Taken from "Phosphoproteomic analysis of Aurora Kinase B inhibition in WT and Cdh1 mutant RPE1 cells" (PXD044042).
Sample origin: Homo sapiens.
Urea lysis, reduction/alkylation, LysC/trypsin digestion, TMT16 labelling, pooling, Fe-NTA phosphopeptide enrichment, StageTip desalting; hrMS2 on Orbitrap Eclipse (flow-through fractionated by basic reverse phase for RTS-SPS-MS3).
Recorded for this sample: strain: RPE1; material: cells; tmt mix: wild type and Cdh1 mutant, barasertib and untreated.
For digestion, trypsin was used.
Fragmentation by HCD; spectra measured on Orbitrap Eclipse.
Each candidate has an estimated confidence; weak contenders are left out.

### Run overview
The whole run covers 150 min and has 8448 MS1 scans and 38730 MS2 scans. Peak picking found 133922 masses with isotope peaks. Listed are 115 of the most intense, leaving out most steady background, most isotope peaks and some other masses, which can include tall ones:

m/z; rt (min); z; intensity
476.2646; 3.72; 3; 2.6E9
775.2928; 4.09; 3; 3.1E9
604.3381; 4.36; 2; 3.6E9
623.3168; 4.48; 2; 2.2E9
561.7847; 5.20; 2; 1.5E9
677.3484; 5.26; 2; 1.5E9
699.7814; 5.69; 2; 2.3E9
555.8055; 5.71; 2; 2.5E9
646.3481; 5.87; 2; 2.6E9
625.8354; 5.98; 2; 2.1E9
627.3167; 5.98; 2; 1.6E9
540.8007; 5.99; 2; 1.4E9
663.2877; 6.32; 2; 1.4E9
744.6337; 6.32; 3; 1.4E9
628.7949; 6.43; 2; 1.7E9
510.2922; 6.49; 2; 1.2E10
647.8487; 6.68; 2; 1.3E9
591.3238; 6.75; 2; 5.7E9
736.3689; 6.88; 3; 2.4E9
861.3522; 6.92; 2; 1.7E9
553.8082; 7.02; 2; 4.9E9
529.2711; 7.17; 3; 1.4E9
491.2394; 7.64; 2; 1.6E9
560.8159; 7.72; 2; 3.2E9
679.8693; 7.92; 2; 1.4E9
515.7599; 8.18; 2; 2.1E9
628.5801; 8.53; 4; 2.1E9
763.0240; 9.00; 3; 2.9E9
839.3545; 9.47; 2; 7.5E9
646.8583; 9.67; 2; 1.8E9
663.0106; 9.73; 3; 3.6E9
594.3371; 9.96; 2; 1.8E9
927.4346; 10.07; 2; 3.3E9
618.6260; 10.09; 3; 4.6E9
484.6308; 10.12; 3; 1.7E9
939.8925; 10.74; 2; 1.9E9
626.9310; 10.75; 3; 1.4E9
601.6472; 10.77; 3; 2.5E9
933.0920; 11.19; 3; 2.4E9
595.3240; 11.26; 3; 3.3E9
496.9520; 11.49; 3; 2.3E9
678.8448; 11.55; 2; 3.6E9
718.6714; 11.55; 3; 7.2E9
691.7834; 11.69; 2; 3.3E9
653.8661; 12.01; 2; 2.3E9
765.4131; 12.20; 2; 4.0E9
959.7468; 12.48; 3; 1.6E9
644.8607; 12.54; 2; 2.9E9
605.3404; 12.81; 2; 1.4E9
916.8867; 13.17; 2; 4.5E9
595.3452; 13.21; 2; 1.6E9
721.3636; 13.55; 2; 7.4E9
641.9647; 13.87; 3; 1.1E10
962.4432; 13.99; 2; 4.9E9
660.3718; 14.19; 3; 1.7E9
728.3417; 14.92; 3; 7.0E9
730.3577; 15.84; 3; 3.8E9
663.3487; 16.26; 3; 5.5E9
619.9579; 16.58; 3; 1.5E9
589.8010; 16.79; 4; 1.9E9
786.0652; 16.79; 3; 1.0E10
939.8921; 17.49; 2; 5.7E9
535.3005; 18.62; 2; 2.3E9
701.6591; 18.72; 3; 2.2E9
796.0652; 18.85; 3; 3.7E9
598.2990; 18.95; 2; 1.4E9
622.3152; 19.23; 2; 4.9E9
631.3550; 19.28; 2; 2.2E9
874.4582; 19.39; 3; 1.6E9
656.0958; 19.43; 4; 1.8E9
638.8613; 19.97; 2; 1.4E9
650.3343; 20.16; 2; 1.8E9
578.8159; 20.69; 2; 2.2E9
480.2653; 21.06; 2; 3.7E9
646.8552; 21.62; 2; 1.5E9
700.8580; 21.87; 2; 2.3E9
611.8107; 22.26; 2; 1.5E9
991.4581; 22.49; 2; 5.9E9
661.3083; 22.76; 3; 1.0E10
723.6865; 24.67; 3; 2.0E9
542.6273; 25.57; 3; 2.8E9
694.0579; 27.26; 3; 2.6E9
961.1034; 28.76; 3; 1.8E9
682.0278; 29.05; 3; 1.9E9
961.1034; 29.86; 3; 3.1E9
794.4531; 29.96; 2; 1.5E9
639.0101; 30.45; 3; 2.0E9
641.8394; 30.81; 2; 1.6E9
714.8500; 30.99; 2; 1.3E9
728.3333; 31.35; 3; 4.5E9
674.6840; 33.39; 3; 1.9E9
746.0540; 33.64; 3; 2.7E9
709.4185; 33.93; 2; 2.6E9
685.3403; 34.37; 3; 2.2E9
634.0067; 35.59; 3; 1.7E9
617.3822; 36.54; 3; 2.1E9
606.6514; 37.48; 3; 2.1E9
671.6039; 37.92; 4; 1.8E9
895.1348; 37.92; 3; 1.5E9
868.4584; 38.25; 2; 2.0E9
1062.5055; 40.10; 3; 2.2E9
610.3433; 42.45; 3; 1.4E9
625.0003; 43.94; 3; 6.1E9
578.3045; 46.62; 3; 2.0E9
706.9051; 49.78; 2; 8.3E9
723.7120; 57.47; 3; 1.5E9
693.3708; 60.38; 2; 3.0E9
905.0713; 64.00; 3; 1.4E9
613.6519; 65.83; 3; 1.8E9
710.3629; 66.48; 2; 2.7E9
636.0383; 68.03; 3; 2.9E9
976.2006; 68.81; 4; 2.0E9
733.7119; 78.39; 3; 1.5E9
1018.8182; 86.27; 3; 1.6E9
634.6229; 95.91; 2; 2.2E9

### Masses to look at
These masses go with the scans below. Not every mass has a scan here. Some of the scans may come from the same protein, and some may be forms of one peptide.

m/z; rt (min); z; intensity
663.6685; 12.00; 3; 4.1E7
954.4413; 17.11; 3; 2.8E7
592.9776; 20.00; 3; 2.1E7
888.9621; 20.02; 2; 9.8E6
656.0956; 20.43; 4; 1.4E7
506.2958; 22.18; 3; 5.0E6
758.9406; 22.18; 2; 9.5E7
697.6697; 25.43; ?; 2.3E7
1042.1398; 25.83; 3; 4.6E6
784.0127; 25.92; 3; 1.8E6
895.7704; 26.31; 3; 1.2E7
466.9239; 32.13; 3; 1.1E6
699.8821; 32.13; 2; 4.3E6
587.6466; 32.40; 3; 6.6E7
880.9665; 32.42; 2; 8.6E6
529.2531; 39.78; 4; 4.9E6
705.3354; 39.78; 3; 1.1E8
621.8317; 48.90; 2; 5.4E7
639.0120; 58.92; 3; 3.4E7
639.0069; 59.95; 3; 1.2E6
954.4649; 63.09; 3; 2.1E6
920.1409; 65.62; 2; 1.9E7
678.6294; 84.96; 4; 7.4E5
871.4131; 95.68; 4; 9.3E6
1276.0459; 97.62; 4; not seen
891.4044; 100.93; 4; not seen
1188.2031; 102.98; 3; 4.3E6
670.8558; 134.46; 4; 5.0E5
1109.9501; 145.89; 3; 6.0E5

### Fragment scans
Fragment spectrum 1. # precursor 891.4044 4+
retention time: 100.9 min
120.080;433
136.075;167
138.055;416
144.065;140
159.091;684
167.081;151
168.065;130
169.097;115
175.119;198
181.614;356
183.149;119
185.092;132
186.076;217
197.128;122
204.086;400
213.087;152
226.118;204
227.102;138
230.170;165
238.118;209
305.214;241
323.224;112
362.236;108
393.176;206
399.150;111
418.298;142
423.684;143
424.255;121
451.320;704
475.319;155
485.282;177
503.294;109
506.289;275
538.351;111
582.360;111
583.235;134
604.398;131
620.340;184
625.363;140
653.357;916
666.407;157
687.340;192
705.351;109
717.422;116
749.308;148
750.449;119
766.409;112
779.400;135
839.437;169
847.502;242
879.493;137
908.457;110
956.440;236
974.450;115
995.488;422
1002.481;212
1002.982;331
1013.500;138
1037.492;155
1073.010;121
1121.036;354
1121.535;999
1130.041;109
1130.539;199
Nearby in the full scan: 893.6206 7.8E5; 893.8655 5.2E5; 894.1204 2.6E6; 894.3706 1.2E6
Peptide call: (+304.21)-GGSFWSSIPAS(+79.97)PASRPGS(+79.97)FTFPGDSDSLQR, 25%; else (+304.21)-GGSFWSSIPAS(+79.97)PAS(+79.97)RPGSFTFPGDSDSLQR, 25%; else (+304.21)-GGSFWSSIPAS(+79.97)PASRPGSFT(+79.97)FPGDSDSLQR, 10%; else (+304.21)-GGSFWS(+79.97)SIPASPASRPGS(+79.97)FTFPGDSDSLQR, 5%; else something unlisted, 35%
Explained peaks under the best match: imm F = 120.08, imm W = 159.09, y1 = 175.12, whole tag = 305.21, b1 = 362.24, y4-H2O = 485.28, y4 = 503.29, b3 = 506.29, a4 = 625.36, b4 = 653.36, y6-H2O = 687.34, y6 = 705.35, b5 = 839.44, b6-H2O = 908.46, y9-H2O = 956.44, y9 = 974.45, b7-H2O = 995.49, y19-H3PO4 2+ = 1002.48, y19-H3PO4 2+ M+1 = 1002.98, b7 = 1013.50

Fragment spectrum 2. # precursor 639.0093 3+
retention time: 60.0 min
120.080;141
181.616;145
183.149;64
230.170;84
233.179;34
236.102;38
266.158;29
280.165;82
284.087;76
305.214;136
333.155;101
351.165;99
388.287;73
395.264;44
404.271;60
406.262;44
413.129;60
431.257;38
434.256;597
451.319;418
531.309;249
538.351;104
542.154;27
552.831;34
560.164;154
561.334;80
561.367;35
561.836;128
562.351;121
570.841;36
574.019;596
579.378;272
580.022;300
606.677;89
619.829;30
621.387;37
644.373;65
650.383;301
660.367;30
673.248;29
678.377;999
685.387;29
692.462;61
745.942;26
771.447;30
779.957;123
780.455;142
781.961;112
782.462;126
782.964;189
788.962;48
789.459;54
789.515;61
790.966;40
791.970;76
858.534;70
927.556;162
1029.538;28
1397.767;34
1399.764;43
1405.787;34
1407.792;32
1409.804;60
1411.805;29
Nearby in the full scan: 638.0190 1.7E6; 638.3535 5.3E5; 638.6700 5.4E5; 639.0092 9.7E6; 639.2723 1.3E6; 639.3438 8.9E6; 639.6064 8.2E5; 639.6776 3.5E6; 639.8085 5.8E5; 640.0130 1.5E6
Peptide call: (+304.21)-EPFPPSS(+79.97)PLQK(+304.21), 90%; else (+304.21)-EPFPPS(+79.97)SPLQK(+304.21), 10%
Explained peaks under the best match: imm F = 120.08, whole tag = 305.21, y4 2+ = 395.26, a1 = 406.26, b1 = 434.26, y1 = 451.32, b2 = 531.31, y2-H2O = 561.37, y2-NH3 = 562.35, y2 = 579.38, a3 = 650.38, b3-H2O = 660.37, b3 = 678.38, y3 = 692.46, y4 = 789.52, y5-H3PO4 = 858.53

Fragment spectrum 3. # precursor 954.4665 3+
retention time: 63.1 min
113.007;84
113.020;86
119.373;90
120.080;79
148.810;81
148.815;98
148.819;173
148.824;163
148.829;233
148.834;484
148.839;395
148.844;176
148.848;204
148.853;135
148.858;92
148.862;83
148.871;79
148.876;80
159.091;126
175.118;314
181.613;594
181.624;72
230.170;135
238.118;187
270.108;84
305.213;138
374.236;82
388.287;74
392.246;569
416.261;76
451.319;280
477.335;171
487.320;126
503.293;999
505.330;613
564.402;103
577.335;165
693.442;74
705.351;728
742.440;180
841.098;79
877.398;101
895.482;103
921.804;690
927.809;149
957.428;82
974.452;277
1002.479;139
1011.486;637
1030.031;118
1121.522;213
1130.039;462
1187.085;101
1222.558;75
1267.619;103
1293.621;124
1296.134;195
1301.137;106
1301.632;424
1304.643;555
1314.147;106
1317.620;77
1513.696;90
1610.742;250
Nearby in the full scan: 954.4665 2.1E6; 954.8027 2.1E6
Peptide call: (+304.21)-SIPAS(+79.97)PASRPGSFTFPGDSDSLQR, 98%
Explained peaks: imm F = 120.08, y1 = 175.12, int PGD = 270.11, whole tag = 305.21, b1 = 392.25, y3 = 416.26, a2 = 477.34, b2-H2O = 487.32, y4 = 503.29, b2 = 505.33, b9-H3PO4 2+ = 577.34, y6 = 705.35, b5-H3PO4 = 742.44, y8 = 877.40, b15-H3PO4 2+ = 895.48, parent-H3PO4 3+ = 921.80, y9-NH3 = 957.43, y9 = 974.45, y19-H2O 2+ = 1002.48, y19 2+ = 1011.49, b18-H3PO4 2+ = 1030.03, y10 = 1121.52, y22-H3PO4 2+ = 1130.04, y11 = 1222.56, y14 = 1513.70, y15 = 1610.74

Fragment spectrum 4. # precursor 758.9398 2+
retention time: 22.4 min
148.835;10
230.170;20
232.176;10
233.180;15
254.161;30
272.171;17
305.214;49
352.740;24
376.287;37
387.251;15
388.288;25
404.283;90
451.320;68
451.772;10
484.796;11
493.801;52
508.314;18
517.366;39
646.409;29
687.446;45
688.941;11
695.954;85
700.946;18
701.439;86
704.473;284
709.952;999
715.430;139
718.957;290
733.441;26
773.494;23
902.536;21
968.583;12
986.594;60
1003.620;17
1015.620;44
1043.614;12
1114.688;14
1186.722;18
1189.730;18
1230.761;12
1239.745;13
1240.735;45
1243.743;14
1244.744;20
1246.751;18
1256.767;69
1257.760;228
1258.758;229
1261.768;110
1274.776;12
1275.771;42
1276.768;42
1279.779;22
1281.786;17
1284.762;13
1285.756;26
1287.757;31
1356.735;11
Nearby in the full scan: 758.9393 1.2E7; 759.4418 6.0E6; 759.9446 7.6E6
Peptide call: (+304.21)-VLES(+79.97)PRK(+304.21), 99%
Explained peaks: int PR = 254.16, whole tag = 305.21, a1 = 376.29, y4-H3PO4 2+ = 387.25, b1 = 404.28, y1 = 451.32, y5-H3PO4 2+ = 451.77, b6-H3PO4 2+ = 484.80, y6-H3PO4 2+ = 508.31, b2 = 517.37, b3 = 646.41, y3-NH3 = 687.45, y3 = 704.47, parent-H3PO4 2+ = 709.95, b4-H3PO4 = 715.43, y4-H3PO4 = 773.49, y5-H3PO4 = 902.54, b6-H3PO4 = 968.58, y6-H3PO4 = 1015.62

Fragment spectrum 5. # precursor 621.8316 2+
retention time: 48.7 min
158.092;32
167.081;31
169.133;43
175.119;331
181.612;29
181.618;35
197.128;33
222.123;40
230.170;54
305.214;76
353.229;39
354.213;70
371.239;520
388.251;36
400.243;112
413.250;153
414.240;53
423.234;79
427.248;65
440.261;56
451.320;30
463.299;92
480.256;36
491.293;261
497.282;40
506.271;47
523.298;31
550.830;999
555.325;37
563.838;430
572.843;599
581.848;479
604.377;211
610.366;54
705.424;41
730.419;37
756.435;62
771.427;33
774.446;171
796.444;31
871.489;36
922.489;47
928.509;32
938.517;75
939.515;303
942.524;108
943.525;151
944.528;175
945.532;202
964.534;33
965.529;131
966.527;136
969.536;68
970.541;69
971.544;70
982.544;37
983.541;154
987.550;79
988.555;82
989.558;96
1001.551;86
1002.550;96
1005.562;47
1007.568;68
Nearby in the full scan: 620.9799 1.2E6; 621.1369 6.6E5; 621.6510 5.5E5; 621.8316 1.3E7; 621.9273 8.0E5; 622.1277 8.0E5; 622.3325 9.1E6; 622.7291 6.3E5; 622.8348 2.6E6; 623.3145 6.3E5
Peptide call: (+304.21)-WLTS(+79.97)PVR, 98%
Explained peaks: y1-NH3 = 158.09, y1 = 175.12, whole tag = 305.21, y3-H2O = 353.23, y3-NH3 = 354.21, y3 = 371.24, y4-H3PO4 = 440.26, a1 = 463.30, b1 = 491.29, parent-H3PO4 2+ = 572.84, b2 = 604.38, b3 = 705.42, b4-H3PO4 = 774.45

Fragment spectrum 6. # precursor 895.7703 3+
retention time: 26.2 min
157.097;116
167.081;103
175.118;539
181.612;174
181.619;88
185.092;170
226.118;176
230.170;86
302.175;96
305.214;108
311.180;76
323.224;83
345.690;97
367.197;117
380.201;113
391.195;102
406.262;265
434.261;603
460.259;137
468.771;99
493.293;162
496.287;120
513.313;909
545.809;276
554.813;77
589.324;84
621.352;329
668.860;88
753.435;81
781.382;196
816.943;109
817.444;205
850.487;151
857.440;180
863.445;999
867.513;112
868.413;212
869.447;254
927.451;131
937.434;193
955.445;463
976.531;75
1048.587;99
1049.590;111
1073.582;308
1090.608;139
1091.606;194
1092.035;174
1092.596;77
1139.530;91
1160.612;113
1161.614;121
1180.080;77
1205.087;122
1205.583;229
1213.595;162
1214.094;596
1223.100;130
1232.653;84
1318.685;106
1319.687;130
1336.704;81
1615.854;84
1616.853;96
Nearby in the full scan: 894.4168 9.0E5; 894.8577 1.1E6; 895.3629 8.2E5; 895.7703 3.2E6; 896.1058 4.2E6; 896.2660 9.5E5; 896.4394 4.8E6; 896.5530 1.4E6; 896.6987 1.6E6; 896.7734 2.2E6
Peptide call: (+304.21)-TSQC(+57.02)SSPSLSASPGS(+79.97)PTRPQIR, 80%; else (+304.21)-TSQC(+57.02)SSPSLSAS(+79.97)PGSPTRPQIR, 20%
Explained peaks under the best match: int SP-CO = 157.10, int SP-H2O = 167.08, y1 = 175.12, int SP = 185.09, int PQ = 226.12, whole tag = 305.21, b1 = 406.26, y7 2+ = 434.26, y8-H3PO4 2+ = 468.77, b2 = 493.29, y4-NH3 = 496.29, y4 = 513.31, y10-H3PO4 2+ = 545.81, y11-H3PO4 2+ = 589.32, b3 = 621.35, y6-NH3 = 753.44, b4 = 781.38, y16-H3PO4 2+ = 816.94, y16-H3PO4 2+ M+1 = 817.44, y7-NH3 = 850.49, y7 = 867.51, b5 = 868.41, a6 = 927.45, b6-H2O = 937.43, b6 = 955.45, y10-H3PO4 = 1090.61, b8 = 1139.53

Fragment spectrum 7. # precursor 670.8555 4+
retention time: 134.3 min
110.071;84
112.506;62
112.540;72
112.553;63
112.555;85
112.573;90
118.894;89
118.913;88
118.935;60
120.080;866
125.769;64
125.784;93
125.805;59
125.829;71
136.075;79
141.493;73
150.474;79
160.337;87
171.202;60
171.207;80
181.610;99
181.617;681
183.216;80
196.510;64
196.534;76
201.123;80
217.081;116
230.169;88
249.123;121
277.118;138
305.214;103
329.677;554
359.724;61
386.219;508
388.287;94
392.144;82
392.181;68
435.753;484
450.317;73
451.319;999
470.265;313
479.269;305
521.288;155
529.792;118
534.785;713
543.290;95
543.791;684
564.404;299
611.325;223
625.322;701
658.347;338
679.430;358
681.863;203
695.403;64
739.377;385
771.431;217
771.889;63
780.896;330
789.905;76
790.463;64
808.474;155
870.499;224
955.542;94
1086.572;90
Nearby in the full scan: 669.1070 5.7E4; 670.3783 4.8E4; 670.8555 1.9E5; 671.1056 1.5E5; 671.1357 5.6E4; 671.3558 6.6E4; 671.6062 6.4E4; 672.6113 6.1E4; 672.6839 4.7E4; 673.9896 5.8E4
Peptide call: (+304.21)-SEHIVSEYIDTFFEDLK(+304.21), 99%
Explained peaks: imm H = 110.07, imm F = 120.08, imm Y = 136.08, int SE = 217.08, int TF = 249.12, int FE = 277.12, whole tag = 305.21, b3 2+ = 329.68, b4 2+ = 386.22, int FED = 392.14, int YID = 392.18, b5 2+ = 435.75, y1 = 451.32, b6-H2O 2+ = 470.27, b6 2+ = 479.27, b2 = 521.29, b7-H2O 2+ = 534.79, y6-NH3 2+ = 543.29, b7 2+ = 543.79, y2 = 564.40, b8 2+ = 625.32, b3 = 658.35, y3 = 679.43, b9 2+ = 681.86, b10 2+ = 739.38, b4 = 771.43, b11-H2O 2+ = 780.90, b11 2+ = 789.91, y4-H2O = 790.46, y4 = 808.47, b5 = 870.50, y5 = 955.54, b7 = 1086.57

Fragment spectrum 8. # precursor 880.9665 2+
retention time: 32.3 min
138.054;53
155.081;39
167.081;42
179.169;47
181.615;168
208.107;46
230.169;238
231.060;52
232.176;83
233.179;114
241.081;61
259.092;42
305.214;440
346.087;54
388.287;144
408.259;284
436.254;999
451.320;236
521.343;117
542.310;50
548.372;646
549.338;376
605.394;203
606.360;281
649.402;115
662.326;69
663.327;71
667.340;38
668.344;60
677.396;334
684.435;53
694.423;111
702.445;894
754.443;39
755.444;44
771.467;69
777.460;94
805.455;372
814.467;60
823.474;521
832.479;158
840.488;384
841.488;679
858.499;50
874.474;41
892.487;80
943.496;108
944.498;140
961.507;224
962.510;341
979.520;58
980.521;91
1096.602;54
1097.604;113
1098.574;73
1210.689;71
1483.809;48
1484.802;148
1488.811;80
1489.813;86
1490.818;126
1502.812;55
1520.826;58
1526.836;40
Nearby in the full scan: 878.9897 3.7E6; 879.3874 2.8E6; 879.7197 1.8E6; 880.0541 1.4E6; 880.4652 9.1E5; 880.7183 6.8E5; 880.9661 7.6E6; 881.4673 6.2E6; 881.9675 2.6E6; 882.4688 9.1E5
Peptide call: (+304.21)-MIGAQSS(+79.97)PGPK(+304.21), 99%
Explained peaks: int PG = 155.08, whole tag = 305.21, a1 = 408.26, b1 = 436.25, y1 = 451.32, a2 = 521.34, y2 = 548.37, b2 = 549.34, y3 = 605.39, b3 = 606.36, a4 = 649.40, b4 = 677.40, y4-H2O = 684.44, y4 = 702.45, y5-H3PO4 = 771.47, a5 = 777.46, b5 = 805.46, y6-H3PO4 = 858.50, b6-H2O = 874.47, b6 = 892.49, b7-H3PO4 = 961.51

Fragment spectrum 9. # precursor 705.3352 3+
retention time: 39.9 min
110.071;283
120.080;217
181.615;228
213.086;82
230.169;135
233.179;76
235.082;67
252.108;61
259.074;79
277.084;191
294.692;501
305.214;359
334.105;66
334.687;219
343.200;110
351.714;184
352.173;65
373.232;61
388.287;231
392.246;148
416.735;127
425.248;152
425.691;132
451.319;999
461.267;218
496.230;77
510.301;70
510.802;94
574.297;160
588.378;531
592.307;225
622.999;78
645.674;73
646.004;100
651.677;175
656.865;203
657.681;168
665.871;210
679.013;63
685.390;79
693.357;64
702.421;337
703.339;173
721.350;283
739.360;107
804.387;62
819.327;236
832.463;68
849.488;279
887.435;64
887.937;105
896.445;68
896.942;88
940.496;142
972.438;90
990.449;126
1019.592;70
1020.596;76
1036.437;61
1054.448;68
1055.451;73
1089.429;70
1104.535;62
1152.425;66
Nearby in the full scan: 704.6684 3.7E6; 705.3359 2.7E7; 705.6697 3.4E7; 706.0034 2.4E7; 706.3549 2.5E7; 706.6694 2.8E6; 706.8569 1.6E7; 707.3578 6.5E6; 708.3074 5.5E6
Peptide call: (+304.21)-SS(+79.97)MEM(+15.99)EGIFNHK(+304.21), 95%
Explained peaks: imm H = 110.07, imm F = 120.08, int NH = 252.11, int EM(+15.99)-H2O = 259.07, int EM(+15.99) = 277.08, y2 2+ = 294.69, whole tag = 305.21, int M(+15.99)EG = 334.11, y3-NH3 2+ = 343.20, y3 2+ = 351.71, b1 = 392.25, y4-NH3 2+ = 416.74, y4 2+ = 425.25, y1 = 451.32, b2-H3PO4 = 461.27, y6 2+ = 510.30, y2 = 588.38, b3-H3PO4 = 592.31, y3-NH3 = 685.39, y3 = 702.42, b4-H3PO4 = 721.35, b4 = 819.33, y4-NH3 = 832.46, y4 = 849.49, y6 = 1019.59, y6 M+1 = 1020.60, b7-H3PO4 = 1054.45, b7-H3PO4 M+1 = 1055.45, b7 = 1152.43

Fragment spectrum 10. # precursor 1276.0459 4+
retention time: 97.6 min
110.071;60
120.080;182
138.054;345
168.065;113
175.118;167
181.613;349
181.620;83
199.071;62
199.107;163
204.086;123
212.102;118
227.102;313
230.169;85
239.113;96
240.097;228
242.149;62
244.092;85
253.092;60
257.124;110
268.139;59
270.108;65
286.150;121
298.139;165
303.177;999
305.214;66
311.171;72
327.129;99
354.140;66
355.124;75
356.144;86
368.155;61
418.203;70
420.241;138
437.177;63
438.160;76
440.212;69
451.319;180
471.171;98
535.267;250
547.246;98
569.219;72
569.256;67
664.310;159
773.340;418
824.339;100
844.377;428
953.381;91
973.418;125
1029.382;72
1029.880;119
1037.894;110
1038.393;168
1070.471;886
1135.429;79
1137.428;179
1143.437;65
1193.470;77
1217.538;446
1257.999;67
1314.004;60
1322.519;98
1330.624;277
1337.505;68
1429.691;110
Peptide call: (+304.21)-DDEC(+57.02)ES(+79.97)DAENEQNHDPNVEEFLQQQDTAVIFPEAPEEDQR, 99%
Explained peaks: imm H = 110.07, imm F = 120.08, y1 = 175.12, int PE-CO = 199.11, int PN = 212.10, int PE = 227.10, int LQ = 242.15, int EN = 244.09, int HD = 253.09, int QQ = 257.12, y2-NH3 = 286.15, int PEA = 298.14, y2 = 303.18, whole tag = 305.21, int PNV = 311.17, int DPN = 327.13, int PEE = 356.14, y3 = 418.20, b1 = 420.24, int PNVE = 440.21, int PEED = 471.17, b2 = 535.27, y4 = 547.25, int PNVEE = 569.26, b3 = 664.31, y6 = 773.34, b4 = 824.34, y7 = 844.38, b5 = 953.38, y8 = 973.42, b15-H3PO4 2+ = 1037.89, b15-H3PO4 2+ M+1 = 1038.39, y9 = 1070.47, b7-H3PO4 = 1137.43, b17-H3PO4 2+ = 1143.44, y10 = 1217.54, y11 = 1330.62, b9-H3PO4 = 1337.51, y12 = 1429.69

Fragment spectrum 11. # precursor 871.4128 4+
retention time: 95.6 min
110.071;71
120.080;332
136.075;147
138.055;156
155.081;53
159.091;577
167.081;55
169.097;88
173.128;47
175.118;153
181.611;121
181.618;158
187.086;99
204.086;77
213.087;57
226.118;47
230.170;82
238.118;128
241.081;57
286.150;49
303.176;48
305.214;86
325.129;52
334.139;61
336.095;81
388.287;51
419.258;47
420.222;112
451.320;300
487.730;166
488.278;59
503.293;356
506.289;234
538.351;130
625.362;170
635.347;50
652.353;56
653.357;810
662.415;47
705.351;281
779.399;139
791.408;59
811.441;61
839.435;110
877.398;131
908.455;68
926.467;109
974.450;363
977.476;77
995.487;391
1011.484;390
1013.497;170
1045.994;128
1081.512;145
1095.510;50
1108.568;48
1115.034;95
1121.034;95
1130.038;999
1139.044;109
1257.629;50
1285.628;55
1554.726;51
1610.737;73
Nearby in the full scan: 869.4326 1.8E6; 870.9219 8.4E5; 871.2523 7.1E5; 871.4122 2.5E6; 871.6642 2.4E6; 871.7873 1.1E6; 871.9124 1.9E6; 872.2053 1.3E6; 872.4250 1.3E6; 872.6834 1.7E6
Relative to scan 3, this peptide measures about 621.24 Da heavier. Recurring here: that scan's y1, y4, y6, y8, y9, y15 and y19 2+. Moved by the same mass: scan 3's b1 to 1013.50 (b7 here).
Peptide call: (+304.21)-GGSFWSSIPAS(+79.97)PASRPGSFTFPGDSDSLQR, 98%
Explained peaks: imm F = 120.08, int PG = 155.08, imm W = 159.09, int PA = 169.10, y1 = 175.12, y2-NH3 = 286.15, y2 = 303.18, whole tag = 305.21, int PAS(+79.97) = 336.10, b2 = 419.26, y9 2+ = 487.73, b3-H2O = 488.28, y4 = 503.29, b3 = 506.29, a4 = 625.36, b4-H2O = 635.35, b4 = 653.36, y6 = 705.35, a5 = 811.44, b5 = 839.44, y8 = 877.40, b6-H2O = 908.46, b6 = 926.47, y9 = 974.45, b7-H2O = 995.49, y19 2+ = 1011.48, b7 = 1013.50, y20-H3PO4 2+ = 1045.99, y21-H3PO4 2+ = 1081.51, b8-H2O = 1108.57, y22-H3PO4 2+ = 1130.04, y15 = 1610.74

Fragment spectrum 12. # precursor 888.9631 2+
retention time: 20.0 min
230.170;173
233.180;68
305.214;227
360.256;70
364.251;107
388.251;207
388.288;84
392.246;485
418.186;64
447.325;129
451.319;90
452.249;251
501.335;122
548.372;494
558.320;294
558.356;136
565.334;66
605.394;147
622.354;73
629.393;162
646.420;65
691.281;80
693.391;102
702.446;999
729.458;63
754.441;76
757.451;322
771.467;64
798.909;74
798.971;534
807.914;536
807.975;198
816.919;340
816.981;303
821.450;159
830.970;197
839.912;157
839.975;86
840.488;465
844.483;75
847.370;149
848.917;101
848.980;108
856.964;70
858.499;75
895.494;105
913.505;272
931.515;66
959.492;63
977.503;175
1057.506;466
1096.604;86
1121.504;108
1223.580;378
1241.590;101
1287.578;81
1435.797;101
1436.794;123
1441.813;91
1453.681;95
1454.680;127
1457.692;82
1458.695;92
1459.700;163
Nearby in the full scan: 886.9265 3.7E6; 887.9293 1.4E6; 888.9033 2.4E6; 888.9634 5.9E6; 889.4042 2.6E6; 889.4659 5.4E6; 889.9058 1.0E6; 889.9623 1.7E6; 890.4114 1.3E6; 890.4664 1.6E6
Against scan 8, the neutral mass is about 15.99 Da heavier. Shared peaks include that scan's y1, y2, y3 and y4. Shifted by that mass: scan 8's b1 to 452.25, b2 to 565.33, b3 to 622.35, b4 to 693.39, b5 to 821.45.
Peptide call: (+304.21)-M(+15.99)IGAQSS(+79.97)PGPK(+304.21), 90%; else (+304.21)-M(+15.99)IGAQS(+79.97)SPGPK(+304.21), 10%
Explained peaks under the best match: whole tag = 305.21, y1 = 451.32, b1 = 452.25, b2-CH4SO = 501.34, y2 = 548.37, b3-CH4SO = 558.36, b2 = 565.33, y3 = 605.39, b3 = 622.35, b4-CH4SO = 629.39, b4 = 693.39, y4 = 702.45, b5-CH4SO = 757.45, y5-H3PO4 = 771.47, b5 = 821.45, parent-H3PO4 2+ = 839.98, b6-CH4SO = 844.48, parent-CH4SO 2+ = 856.96, y6-H3PO4 = 858.50, b7-H3PO4 = 977.50

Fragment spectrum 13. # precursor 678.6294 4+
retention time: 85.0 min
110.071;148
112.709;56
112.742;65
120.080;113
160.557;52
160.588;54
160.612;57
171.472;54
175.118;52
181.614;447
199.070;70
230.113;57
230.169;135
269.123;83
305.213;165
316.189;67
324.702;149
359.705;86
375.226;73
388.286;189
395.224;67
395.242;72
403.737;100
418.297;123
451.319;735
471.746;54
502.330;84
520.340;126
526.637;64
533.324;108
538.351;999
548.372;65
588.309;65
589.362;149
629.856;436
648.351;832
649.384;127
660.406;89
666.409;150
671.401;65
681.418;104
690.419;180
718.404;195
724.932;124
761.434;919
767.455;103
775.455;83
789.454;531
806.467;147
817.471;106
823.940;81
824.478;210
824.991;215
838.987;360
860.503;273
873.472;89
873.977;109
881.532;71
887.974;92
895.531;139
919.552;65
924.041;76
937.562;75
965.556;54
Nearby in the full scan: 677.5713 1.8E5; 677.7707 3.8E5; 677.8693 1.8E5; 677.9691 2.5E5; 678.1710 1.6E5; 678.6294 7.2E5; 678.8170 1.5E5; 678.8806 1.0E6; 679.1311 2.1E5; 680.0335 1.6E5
Peptide call: (+304.21)-LDDLVSK(+304.21)S(+79.97)EVLGTQSK(+304.21), 70%; else (+304.21)-LDDLVS(+79.97)K(+304.21)SEVLGTQSK(+304.21), 25%
Explained peaks under the best match: int TQ = 230.11, whole tag = 305.21, y3-H2O 2+ = 324.70, y4-H2O 2+ = 375.23, y5-H2O 2+ = 403.74, b1 = 418.30, y1 = 451.32, y2-H2O = 520.34, b2 = 533.32, y2 = 538.35, b3 = 648.35, y3-NH3 = 649.38, y3 = 666.41, b7-H2O 2+ = 681.42, b7 2+ = 690.42, b8-H3PO4 2+ = 724.93, b4 = 761.43, y4 = 767.46, b9-H3PO4 2+ = 789.45, y5-H2O = 806.47, y5 = 824.48, b10-H3PO4 2+ = 838.99, b5 = 860.50, y10-H2O 2+ = 873.98, b10 2+ = 887.97, b11-H3PO4 2+ = 895.53, y6-H2O = 919.55, b12-H3PO4 2+ = 924.04, y6 = 937.56

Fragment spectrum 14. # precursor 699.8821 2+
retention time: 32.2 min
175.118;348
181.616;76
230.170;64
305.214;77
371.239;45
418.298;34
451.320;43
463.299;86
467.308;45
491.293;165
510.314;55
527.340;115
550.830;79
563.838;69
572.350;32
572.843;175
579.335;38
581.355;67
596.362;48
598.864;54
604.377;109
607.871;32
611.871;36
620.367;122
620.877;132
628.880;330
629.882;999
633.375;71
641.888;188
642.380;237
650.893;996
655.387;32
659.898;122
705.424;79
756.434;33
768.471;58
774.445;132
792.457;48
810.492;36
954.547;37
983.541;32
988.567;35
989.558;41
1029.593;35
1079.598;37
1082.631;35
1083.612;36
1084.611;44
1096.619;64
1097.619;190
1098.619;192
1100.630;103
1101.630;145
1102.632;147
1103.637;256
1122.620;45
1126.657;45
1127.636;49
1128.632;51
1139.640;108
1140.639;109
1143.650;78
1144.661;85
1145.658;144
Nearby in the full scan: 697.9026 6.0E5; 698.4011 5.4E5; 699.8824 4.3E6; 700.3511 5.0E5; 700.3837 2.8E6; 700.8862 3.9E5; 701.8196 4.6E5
Compared with scan 5, this peptide measures about 156.10 Da heavier. Shared peaks include that scan's b1, b2, b3 and y1. Shifted by that mass: scan 5's y3 to 527.34 (y4 here).
Peptide call: (+304.21)-WLTS(+79.97)PVRR, 99%
Explained peaks: y1 = 175.12, whole tag = 305.21, a1 = 463.30, b1 = 491.29, y4-NH3 = 510.31, y4 = 527.34, b7-H3PO4 2+ = 563.84, y5-H3PO4 = 596.36, b2 = 604.38, parent-H3PO4 2+ = 650.89, b3 = 705.42, b4-H3PO4 = 774.45, y7-H3PO4 = 810.49

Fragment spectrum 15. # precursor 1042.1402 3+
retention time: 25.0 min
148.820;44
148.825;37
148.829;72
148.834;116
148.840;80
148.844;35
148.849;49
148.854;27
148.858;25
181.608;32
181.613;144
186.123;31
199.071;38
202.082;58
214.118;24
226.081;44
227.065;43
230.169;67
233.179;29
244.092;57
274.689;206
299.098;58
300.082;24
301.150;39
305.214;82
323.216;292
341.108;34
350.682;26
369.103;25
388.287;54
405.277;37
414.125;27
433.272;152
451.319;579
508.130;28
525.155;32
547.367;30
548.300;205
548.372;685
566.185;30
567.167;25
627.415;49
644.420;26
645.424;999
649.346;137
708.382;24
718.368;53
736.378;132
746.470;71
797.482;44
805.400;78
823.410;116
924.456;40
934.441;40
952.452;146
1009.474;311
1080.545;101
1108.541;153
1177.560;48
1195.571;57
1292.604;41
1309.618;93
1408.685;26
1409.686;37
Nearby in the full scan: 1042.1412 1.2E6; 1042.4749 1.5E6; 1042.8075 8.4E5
Peptide call: (+304.21)-QDTSSEGVSNVEDQNDS(+79.97)DSTPPK(+304.21), 55%; else (+304.21)-QDTSSEGVSNVEDQNDSDS(+79.97)TPPK(+304.21), 40%
Explained peaks under the best match: int NV-CO = 186.12, int SN = 202.08, int NV = 214.12, int DQ = 244.09, y2 2+ = 274.69, int VSN = 301.15, whole tag = 305.21, y3 2+ = 323.22, a1 = 405.28, b1 = 433.27, y1 = 451.32, b2 = 548.30, y2 = 548.37, y3-H2O = 627.42, y3 = 645.42, b3 = 649.35, a4 = 708.38, b4-H2O = 718.37, b4 = 736.38, y4 = 746.47, b5-H2O = 805.40, b5 = 823.41, a6 = 924.46, b6-H2O = 934.44, b6 = 952.45, b7 = 1009.47, a8 = 1080.55, b8 = 1108.54, b9-H2O = 1177.56, b9 = 1195.57, b10 = 1309.62, b11 = 1408.69, b11 M+1 = 1409.69

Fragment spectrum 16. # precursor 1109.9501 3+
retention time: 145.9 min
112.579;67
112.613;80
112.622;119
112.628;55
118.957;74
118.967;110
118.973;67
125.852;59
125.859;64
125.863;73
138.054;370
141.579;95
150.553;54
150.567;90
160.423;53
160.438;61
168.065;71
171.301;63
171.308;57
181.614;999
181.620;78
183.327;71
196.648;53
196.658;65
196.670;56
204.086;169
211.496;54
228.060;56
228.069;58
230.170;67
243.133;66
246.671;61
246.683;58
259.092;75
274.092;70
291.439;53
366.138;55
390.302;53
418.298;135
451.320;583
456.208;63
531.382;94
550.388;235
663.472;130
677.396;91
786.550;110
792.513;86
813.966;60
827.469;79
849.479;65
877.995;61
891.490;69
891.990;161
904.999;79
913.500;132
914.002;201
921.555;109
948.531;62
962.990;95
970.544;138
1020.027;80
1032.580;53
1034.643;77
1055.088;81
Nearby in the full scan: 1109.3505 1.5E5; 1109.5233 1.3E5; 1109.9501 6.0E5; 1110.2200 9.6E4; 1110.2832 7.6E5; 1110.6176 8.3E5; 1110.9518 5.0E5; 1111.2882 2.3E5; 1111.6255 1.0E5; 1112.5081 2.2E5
Peptide call: (+304.21)-LLVRPTSSET(+79.97)PSAAELVSAIEELVK(+304.21), 40%; else (+304.21)-LLVRPTSSETPS(+79.97)AAELVSAIEELVK(+304.21), 20%; else (+304.21)-LLVRPTSS(+79.97)ETPSAAELVSAIEELVK(+304.21), 10%; else (+304.21)-LLVRPTS(+79.97)SETPSAAELVSAIEELVK(+304.21), 10%; else something unlisted, 20%
Explained peaks under the best match: a1 = 390.30, b1 = 418.30, y1 = 451.32, int PSAAE = 456.21, b2 = 531.38, y2 = 550.39, y3 = 663.47, b4 = 786.55, y4 = 792.51, b15-H3PO4 2+ = 913.50, b15-H3PO4 2+ M+1 = 914.00, y5 = 921.56, y6 = 1034.64

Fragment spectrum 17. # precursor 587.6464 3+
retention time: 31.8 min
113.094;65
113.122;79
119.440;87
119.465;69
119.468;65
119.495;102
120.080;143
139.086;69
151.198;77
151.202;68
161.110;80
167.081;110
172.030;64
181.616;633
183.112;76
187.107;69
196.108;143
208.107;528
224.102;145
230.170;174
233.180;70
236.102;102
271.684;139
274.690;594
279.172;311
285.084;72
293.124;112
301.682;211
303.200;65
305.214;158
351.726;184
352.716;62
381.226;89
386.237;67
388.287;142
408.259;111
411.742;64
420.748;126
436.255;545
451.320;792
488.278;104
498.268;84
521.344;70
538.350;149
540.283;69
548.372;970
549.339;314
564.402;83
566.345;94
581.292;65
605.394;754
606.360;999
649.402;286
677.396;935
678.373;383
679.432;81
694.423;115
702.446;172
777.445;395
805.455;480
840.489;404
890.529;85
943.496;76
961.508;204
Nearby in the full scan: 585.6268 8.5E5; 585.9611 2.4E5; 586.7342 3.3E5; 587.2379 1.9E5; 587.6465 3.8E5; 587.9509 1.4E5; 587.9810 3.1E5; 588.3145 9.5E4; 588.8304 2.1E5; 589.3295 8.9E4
Same neutral mass as scan 8, at another charge and at about the same time. Recurring here: scan 8's b2, b3, b4, b5, y1, y2, y3 and y4.
Peptide call: (+304.21)-MIGAQSS(+79.97)PGPK(+304.21), 90%; else (+304.21)-MIGAQS(+79.97)SPGPK(+304.21), 10%
Explained peaks under the best match: y2 2+ = 274.69, y3 2+ = 303.20, whole tag = 305.21, y4 2+ = 351.73, y5-H3PO4 2+ = 386.24, a1 = 408.26, b1 = 436.26, y1 = 451.32, a2 = 521.34, y2 = 548.37, b2 = 549.34, y3 = 605.39, b3 = 606.36, a4 = 649.40, b4 = 677.40, y4 = 702.45, b5 = 805.46, b7-H3PO4 = 961.51

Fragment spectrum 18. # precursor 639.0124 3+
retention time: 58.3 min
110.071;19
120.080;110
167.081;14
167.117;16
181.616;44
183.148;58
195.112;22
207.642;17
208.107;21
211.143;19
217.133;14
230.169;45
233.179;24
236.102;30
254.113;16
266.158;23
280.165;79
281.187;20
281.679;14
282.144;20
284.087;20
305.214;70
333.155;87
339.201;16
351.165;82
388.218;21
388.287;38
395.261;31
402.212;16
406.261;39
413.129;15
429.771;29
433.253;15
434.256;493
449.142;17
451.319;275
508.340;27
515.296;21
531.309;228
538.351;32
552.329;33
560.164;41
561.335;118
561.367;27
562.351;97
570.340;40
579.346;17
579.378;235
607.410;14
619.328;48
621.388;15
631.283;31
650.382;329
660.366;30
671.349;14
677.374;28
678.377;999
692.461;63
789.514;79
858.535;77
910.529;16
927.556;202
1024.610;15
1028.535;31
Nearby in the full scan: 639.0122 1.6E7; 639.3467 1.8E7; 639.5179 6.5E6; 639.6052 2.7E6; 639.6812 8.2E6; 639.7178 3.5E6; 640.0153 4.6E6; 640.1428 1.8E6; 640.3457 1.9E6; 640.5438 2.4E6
The same precursor as scan 2, but 2 min earlier. Shared peaks include that scan's b1, b2, b3, y1, y2, y3, y4 and y4 2+.
Peptide call: (+304.21)-EPFPPSS(+79.97)PLQK(+304.21), 98%
Explained peaks: imm F = 120.08, int PP-CO = 167.12, int PL-CO = 183.15, int PP = 195.11, int PL = 211.14, y2-NH3 2+ = 281.68, int PPS = 282.14, whole tag = 305.21, int PLQ = 339.20, y4 2+ = 395.26, a1 = 406.26, y5-H3PO4 2+ = 429.77, b1 = 434.26, int PPSS(+79.97) = 449.14, y1 = 451.32, b2 = 531.31, y2-H2O = 561.37, y2-NH3 = 562.35, y8-H3PO4 2+ = 570.34, y2 = 579.38, y8 2+ = 619.33, a3 = 650.38, b3-H2O = 660.37, b3 = 678.38, y3 = 692.46, y4 = 789.51, y5-H3PO4 = 858.54, b7-H3PO4 = 1028.54

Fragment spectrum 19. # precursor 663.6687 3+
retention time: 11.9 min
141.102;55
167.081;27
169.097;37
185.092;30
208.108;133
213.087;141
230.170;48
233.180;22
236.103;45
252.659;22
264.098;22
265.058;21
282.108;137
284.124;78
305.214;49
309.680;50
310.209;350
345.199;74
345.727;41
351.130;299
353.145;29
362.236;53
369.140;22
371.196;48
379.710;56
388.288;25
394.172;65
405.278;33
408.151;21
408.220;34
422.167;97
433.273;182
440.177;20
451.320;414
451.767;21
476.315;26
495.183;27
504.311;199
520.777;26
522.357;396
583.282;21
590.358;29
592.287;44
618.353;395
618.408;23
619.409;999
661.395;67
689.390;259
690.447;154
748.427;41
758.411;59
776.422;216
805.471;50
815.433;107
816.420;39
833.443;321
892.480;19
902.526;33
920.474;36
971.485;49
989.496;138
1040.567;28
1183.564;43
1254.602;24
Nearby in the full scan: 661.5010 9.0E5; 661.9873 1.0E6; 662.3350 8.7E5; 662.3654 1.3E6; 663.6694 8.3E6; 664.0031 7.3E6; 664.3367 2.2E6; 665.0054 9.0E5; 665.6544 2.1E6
Peptide call: (+304.21)-GAANASGSS(+79.97)PDAPAK(+304.21), 98%
Explained peaks: int AP-CO = 141.10, int AP = 169.10, int PD-CO = 185.09, int PD = 213.09, int S(+79.97)P = 265.06, int PDA = 284.12, whole tag = 305.21, y3 2+ = 310.21, y4 2+ = 345.73, b1 = 362.24, a2 = 405.28, b2 = 433.27, y1 = 451.32, y6 2+ = 451.77, a3 = 476.32, b3 = 504.31, y2 = 522.36, a4 = 590.36, b4 = 618.35, y3 = 619.41, a5 = 661.40, b5 = 689.39, y4 = 690.45, a6 = 748.43, b6-H2O = 758.41, b6 = 776.42, y5 = 805.47, b7-H2O = 815.43, b7-NH3 = 816.42, b7 = 833.44, a8 = 892.48, y6 = 902.53, b8 = 920.47, b9-H3PO4 = 989.50

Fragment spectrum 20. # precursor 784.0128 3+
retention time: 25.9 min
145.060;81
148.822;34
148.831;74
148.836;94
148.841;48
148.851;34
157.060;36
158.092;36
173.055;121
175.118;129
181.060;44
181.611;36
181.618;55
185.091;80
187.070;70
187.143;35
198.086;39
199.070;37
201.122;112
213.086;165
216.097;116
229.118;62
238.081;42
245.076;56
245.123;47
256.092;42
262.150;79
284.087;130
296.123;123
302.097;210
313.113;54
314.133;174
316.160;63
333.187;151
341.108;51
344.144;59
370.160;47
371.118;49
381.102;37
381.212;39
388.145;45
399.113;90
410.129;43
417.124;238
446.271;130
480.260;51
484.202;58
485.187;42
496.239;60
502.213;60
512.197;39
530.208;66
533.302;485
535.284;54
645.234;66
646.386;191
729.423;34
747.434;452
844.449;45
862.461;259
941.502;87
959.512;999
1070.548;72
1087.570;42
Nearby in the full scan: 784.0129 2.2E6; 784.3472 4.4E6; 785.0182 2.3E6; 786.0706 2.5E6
Peptide call: DGEDLDSQGDGSSQPDTISIASR, 99%
Explained peaks: a2 = 145.06, y1-NH3 = 158.09, b2 = 173.06, y1 = 175.12, int PD-CO = 185.09, int GE = 187.07, int SQ-H2O = 198.09, int IS = 201.12, int PD = 213.09, int SQ = 216.10, int DL = 229.12, int ED = 245.08, y2-NH3 = 245.12, y2 = 262.15, b3-H2O = 284.09, int PDT-H2O = 296.12, b3 = 302.10, int PDT = 314.13, y3-NH3 = 316.16, y3 = 333.19, int DLD = 344.14, int DSQG = 388.15, b4-H2O = 399.11, b4 = 417.12, y4 = 446.27, y9 2+ = 480.26, a5 = 502.21, b5-H2O = 512.20, b5 = 530.21, y5 = 533.30, y10-H2O 2+ = 535.28, b6 = 645.23, y6 = 646.39, y7-H2O = 729.42, y7 = 747.43, y8-H2O = 844.45, y8 = 862.46, y9-H2O = 941.50, y9 = 959.51, y10-NH3 = 1070.55, y10 = 1087.57

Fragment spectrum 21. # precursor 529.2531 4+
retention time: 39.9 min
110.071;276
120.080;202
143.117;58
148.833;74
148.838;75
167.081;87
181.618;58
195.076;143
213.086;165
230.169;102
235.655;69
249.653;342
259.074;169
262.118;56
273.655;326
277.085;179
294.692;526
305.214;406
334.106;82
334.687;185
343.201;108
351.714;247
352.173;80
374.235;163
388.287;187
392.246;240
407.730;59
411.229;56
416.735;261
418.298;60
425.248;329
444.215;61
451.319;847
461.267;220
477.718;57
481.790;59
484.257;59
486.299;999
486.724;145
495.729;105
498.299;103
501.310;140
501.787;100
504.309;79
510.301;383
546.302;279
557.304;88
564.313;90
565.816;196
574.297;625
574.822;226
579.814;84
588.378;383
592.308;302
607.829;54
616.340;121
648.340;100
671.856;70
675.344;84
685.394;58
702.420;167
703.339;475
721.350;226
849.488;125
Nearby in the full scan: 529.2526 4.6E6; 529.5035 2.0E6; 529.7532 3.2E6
Same neutral mass as scan 9, in a different charge state and at about the same time. Shared peaks include that scan's y1, y2, y2 2+, y3, y3 2+, y4, y4 2+ and y6 2+.
Peptide call: (+304.21)-SS(+79.97)MEM(+15.99)EGIFNHK(+304.21), 90%; else (+304.21)-S(+79.97)SMEM(+15.99)EGIFNHK(+304.21), 10%
Explained peaks under the best match: imm H = 110.07, imm F = 120.08, int EM(+15.99)-H2O = 259.07, int FN = 262.12, int EM(+15.99) = 277.09, y2 2+ = 294.69, whole tag = 305.21, int M(+15.99)EG = 334.11, y3-NH3 2+ = 343.20, y3 2+ = 351.71, b1 = 392.25, y4-NH3 2+ = 416.74, y4 2+ = 425.25, y1 = 451.32, b2-H3PO4 = 461.27, y5 2+ = 481.79, y6-NH3 2+ = 501.79, y6 2+ = 510.30, y7-H2O 2+ = 565.82, y7 2+ = 574.82, y2 = 588.38, b3-H3PO4 = 592.31, y8-CH4SO 2+ = 616.34, y8 2+ = 648.34, y3-NH3 = 685.39, y3 = 702.42, b4-H3PO4 = 721.35, y4 = 849.49

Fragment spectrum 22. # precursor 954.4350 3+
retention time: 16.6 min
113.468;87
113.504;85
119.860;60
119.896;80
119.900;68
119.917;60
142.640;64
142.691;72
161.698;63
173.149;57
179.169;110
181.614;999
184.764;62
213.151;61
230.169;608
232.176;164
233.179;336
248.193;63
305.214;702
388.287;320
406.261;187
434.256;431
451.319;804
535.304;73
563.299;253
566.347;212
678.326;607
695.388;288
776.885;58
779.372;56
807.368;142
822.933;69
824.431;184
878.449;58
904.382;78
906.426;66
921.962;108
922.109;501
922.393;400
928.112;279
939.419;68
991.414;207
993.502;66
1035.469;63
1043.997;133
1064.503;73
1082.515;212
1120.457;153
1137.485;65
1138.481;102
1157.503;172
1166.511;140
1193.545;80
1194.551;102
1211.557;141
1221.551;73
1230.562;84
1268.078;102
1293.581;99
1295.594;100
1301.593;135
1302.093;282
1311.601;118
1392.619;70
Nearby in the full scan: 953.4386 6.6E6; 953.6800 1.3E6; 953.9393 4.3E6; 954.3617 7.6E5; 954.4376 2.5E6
Peptide call: (+304.21)-EEDEDS(+79.97)EK(+304.21)EEEEEDK(+304.21), 99%
Explained peaks: whole tag = 305.21, a1 = 406.26, b1 = 434.26, y1 = 451.32, a2 = 535.30, b2 = 563.30, y2 = 566.35, b3 = 678.33, y3 = 695.39, b8-H3PO4 2+ = 776.89, a4 = 779.37, b4 = 807.37, y4 = 824.43, y9-NH3 2+ = 878.45, b5-H2O = 904.38, b5 = 922.39, b6-H3PO4 = 991.41, y6-H2O = 1064.50, y6 = 1082.52, b7-H3PO4 = 1120.46, y7-H2O = 1193.55, y7-H2O M+1 = 1194.55, y7 = 1211.56

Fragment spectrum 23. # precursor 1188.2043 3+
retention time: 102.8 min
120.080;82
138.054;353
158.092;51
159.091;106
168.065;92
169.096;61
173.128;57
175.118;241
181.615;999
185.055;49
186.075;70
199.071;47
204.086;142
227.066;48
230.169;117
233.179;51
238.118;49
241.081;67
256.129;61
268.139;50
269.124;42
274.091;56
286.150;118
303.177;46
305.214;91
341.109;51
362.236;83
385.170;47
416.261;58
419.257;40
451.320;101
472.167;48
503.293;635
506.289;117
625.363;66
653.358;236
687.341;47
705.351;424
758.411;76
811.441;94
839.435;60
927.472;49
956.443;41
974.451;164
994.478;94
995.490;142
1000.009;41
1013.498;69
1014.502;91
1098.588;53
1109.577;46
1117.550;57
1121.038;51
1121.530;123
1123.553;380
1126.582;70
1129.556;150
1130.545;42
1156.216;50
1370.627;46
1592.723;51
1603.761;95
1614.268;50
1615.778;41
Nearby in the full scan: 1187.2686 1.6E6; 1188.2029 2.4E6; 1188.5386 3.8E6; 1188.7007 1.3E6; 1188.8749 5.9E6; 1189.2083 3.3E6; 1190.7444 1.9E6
Peptide call: (+304.21)-GGSFWSSIPAS(+79.97)PASRPGSFT(+79.97)FPGDSDSLQR, 35%; else (+304.21)-GGSFWSSIPAS(+79.97)PASRPGS(+79.97)FTFPGDSDSLQR, 30%; else (+304.21)-GGSFWSSIPASPAS(+79.97)RPGSFT(+79.97)FPGDSDSLQR, 10%; else (+304.21)-GGSFWSSIPAS(+79.97)PAS(+79.97)RPGSFTFPGDSDSLQR, 10%; else something unlisted, 15%
Explained peaks under the best match: imm F = 120.08, y1-NH3 = 158.09, imm W = 159.09, int PA = 169.10, y1 = 175.12, int PAS-H2O = 238.12, int PAS = 256.13, y2-NH3 = 286.15, y2 = 303.18, whole tag = 305.21, b1 = 362.24, y3 = 416.26, b2 = 419.26, int PGDSD = 472.17, y4 = 503.29, b3 = 506.29, a4 = 625.36, b4 = 653.36, y6-H2O = 687.34, y6 = 705.35, a5 = 811.44, b5 = 839.44, y9-H2O = 956.44, y9 = 974.45, b7-H2O = 995.49, b7 = 1013.50, a8 = 1098.59, y10 = 1121.53, b8 = 1126.58, y15-H3PO4 = 1592.72

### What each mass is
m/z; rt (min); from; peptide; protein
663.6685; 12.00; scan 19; (+304.21)-GAANASGSS(+79.97)PDAPAK(+304.21); TRIO
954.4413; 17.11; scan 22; (+304.21)-EEDEDS(+79.97)EK(+304.21)EEEEEDK(+304.21); ZEB1
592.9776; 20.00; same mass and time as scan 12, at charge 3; (+304.21)-M(+15.99)IGAQSS(+79.97)PGPK(+304.21) (site uncertain); TRIO
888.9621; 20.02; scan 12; (+304.21)-M(+15.99)IGAQSS(+79.97)PGPK(+304.21) (site uncertain); TRIO
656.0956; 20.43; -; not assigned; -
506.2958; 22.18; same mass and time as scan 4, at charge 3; (+304.21)-VLES(+79.97)PRK(+304.21); TRIO
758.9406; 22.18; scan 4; (+304.21)-VLES(+79.97)PRK(+304.21); TRIO
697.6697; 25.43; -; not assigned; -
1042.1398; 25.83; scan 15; (+304.21)-QDTSSEGVSNVEDQNDS(+79.97)DSTPPK(+304.21) (site uncertain); ZEB1
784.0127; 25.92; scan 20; DGEDLDSQGDGSSQPDTISIASR; TRIO
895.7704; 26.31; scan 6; (+304.21)-TSQC(+57.02)SSPSLSASPGS(+79.97)PTRPQIR (site uncertain); ZEB1
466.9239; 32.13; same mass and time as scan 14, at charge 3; (+304.21)-WLTS(+79.97)PVRR; TRIO (or a close relative)
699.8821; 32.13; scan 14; (+304.21)-WLTS(+79.97)PVRR; TRIO (or a close relative)
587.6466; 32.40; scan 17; (+304.21)-MIGAQSS(+79.97)PGPK(+304.21) (site uncertain); TRIO
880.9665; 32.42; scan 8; (+304.21)-MIGAQSS(+79.97)PGPK(+304.21); TRIO
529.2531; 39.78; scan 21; (+304.21)-SS(+79.97)MEM(+15.99)EGIFNHK(+304.21) (site uncertain); TRIO
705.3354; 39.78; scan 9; (+304.21)-SS(+79.97)MEM(+15.99)EGIFNHK(+304.21); TRIO
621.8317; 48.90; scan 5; (+304.21)-WLTS(+79.97)PVR; TRIO (or a close relative)
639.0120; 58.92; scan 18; (+304.21)-EPFPPSS(+79.97)PLQK(+304.21); TRIO
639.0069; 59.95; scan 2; (+304.21)-EPFPPSS(+79.97)PLQK(+304.21) (site uncertain); TRIO
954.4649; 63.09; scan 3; (+304.21)-SIPAS(+79.97)PASRPGSFTFPGDSDSLQR; TRIO
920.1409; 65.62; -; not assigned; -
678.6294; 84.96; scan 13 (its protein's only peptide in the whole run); (+304.21)-LDDLVSK(+304.21)S(+79.97)EVLGTQSK(+304.21) (site uncertain); YKT6 (rests on one peptide)
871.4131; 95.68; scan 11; (+304.21)-GGSFWSSIPAS(+79.97)PASRPGSFTFPGDSDSLQR; TRIO
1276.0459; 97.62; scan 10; (+304.21)-DDEC(+57.02)ES(+79.97)DAENEQNHDPNVEEFLQQQDTAVIFPEAPEEDQR; ZEB1
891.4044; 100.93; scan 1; (+304.21)-GGSFWSSIPAS(+79.97)PASRPGS(+79.97)FTFPGDSDSLQR (only a guess); TRIO, if the peptide is right
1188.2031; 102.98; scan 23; (+304.21)-GGSFWSSIPAS(+79.97)PASRPGSFT(+79.97)FPGDSDSLQR (site uncertain); TRIO
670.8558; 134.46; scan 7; (+304.21)-SEHIVSEYIDTFFEDLK(+304.21); TRIO
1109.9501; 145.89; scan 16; (+304.21)-LLVRPTSSET(+79.97)PSAAELVSAIEELVK(+304.21) (site uncertain); TRIO

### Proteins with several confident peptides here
- Scans 2, 3, 4, 5, 7, 8, 9, 11, 12, 14, 16, 17, 18, 19, 20, 21 and 23: 12 peptides of Triple functional domain protein (TRIO, O75962). These scans cover residues 1621-1643, 1723-1734, 1757-1767, 1776-1783, 1894-1918, 2068-2084, 2414-2435 and 2471-2511 of its 3097 residues. 2 of the peptides could also come from a close relative. Scan 1 may belong here too.
- Scans 6, 10, 15 and 22: 4 peptides of Zinc finger E-box-binding homeobox 1 (ZEB1, P37275). These scans cover residues 109-148, 308-329, 871-893 and 1031-1045 of its 1124 residues.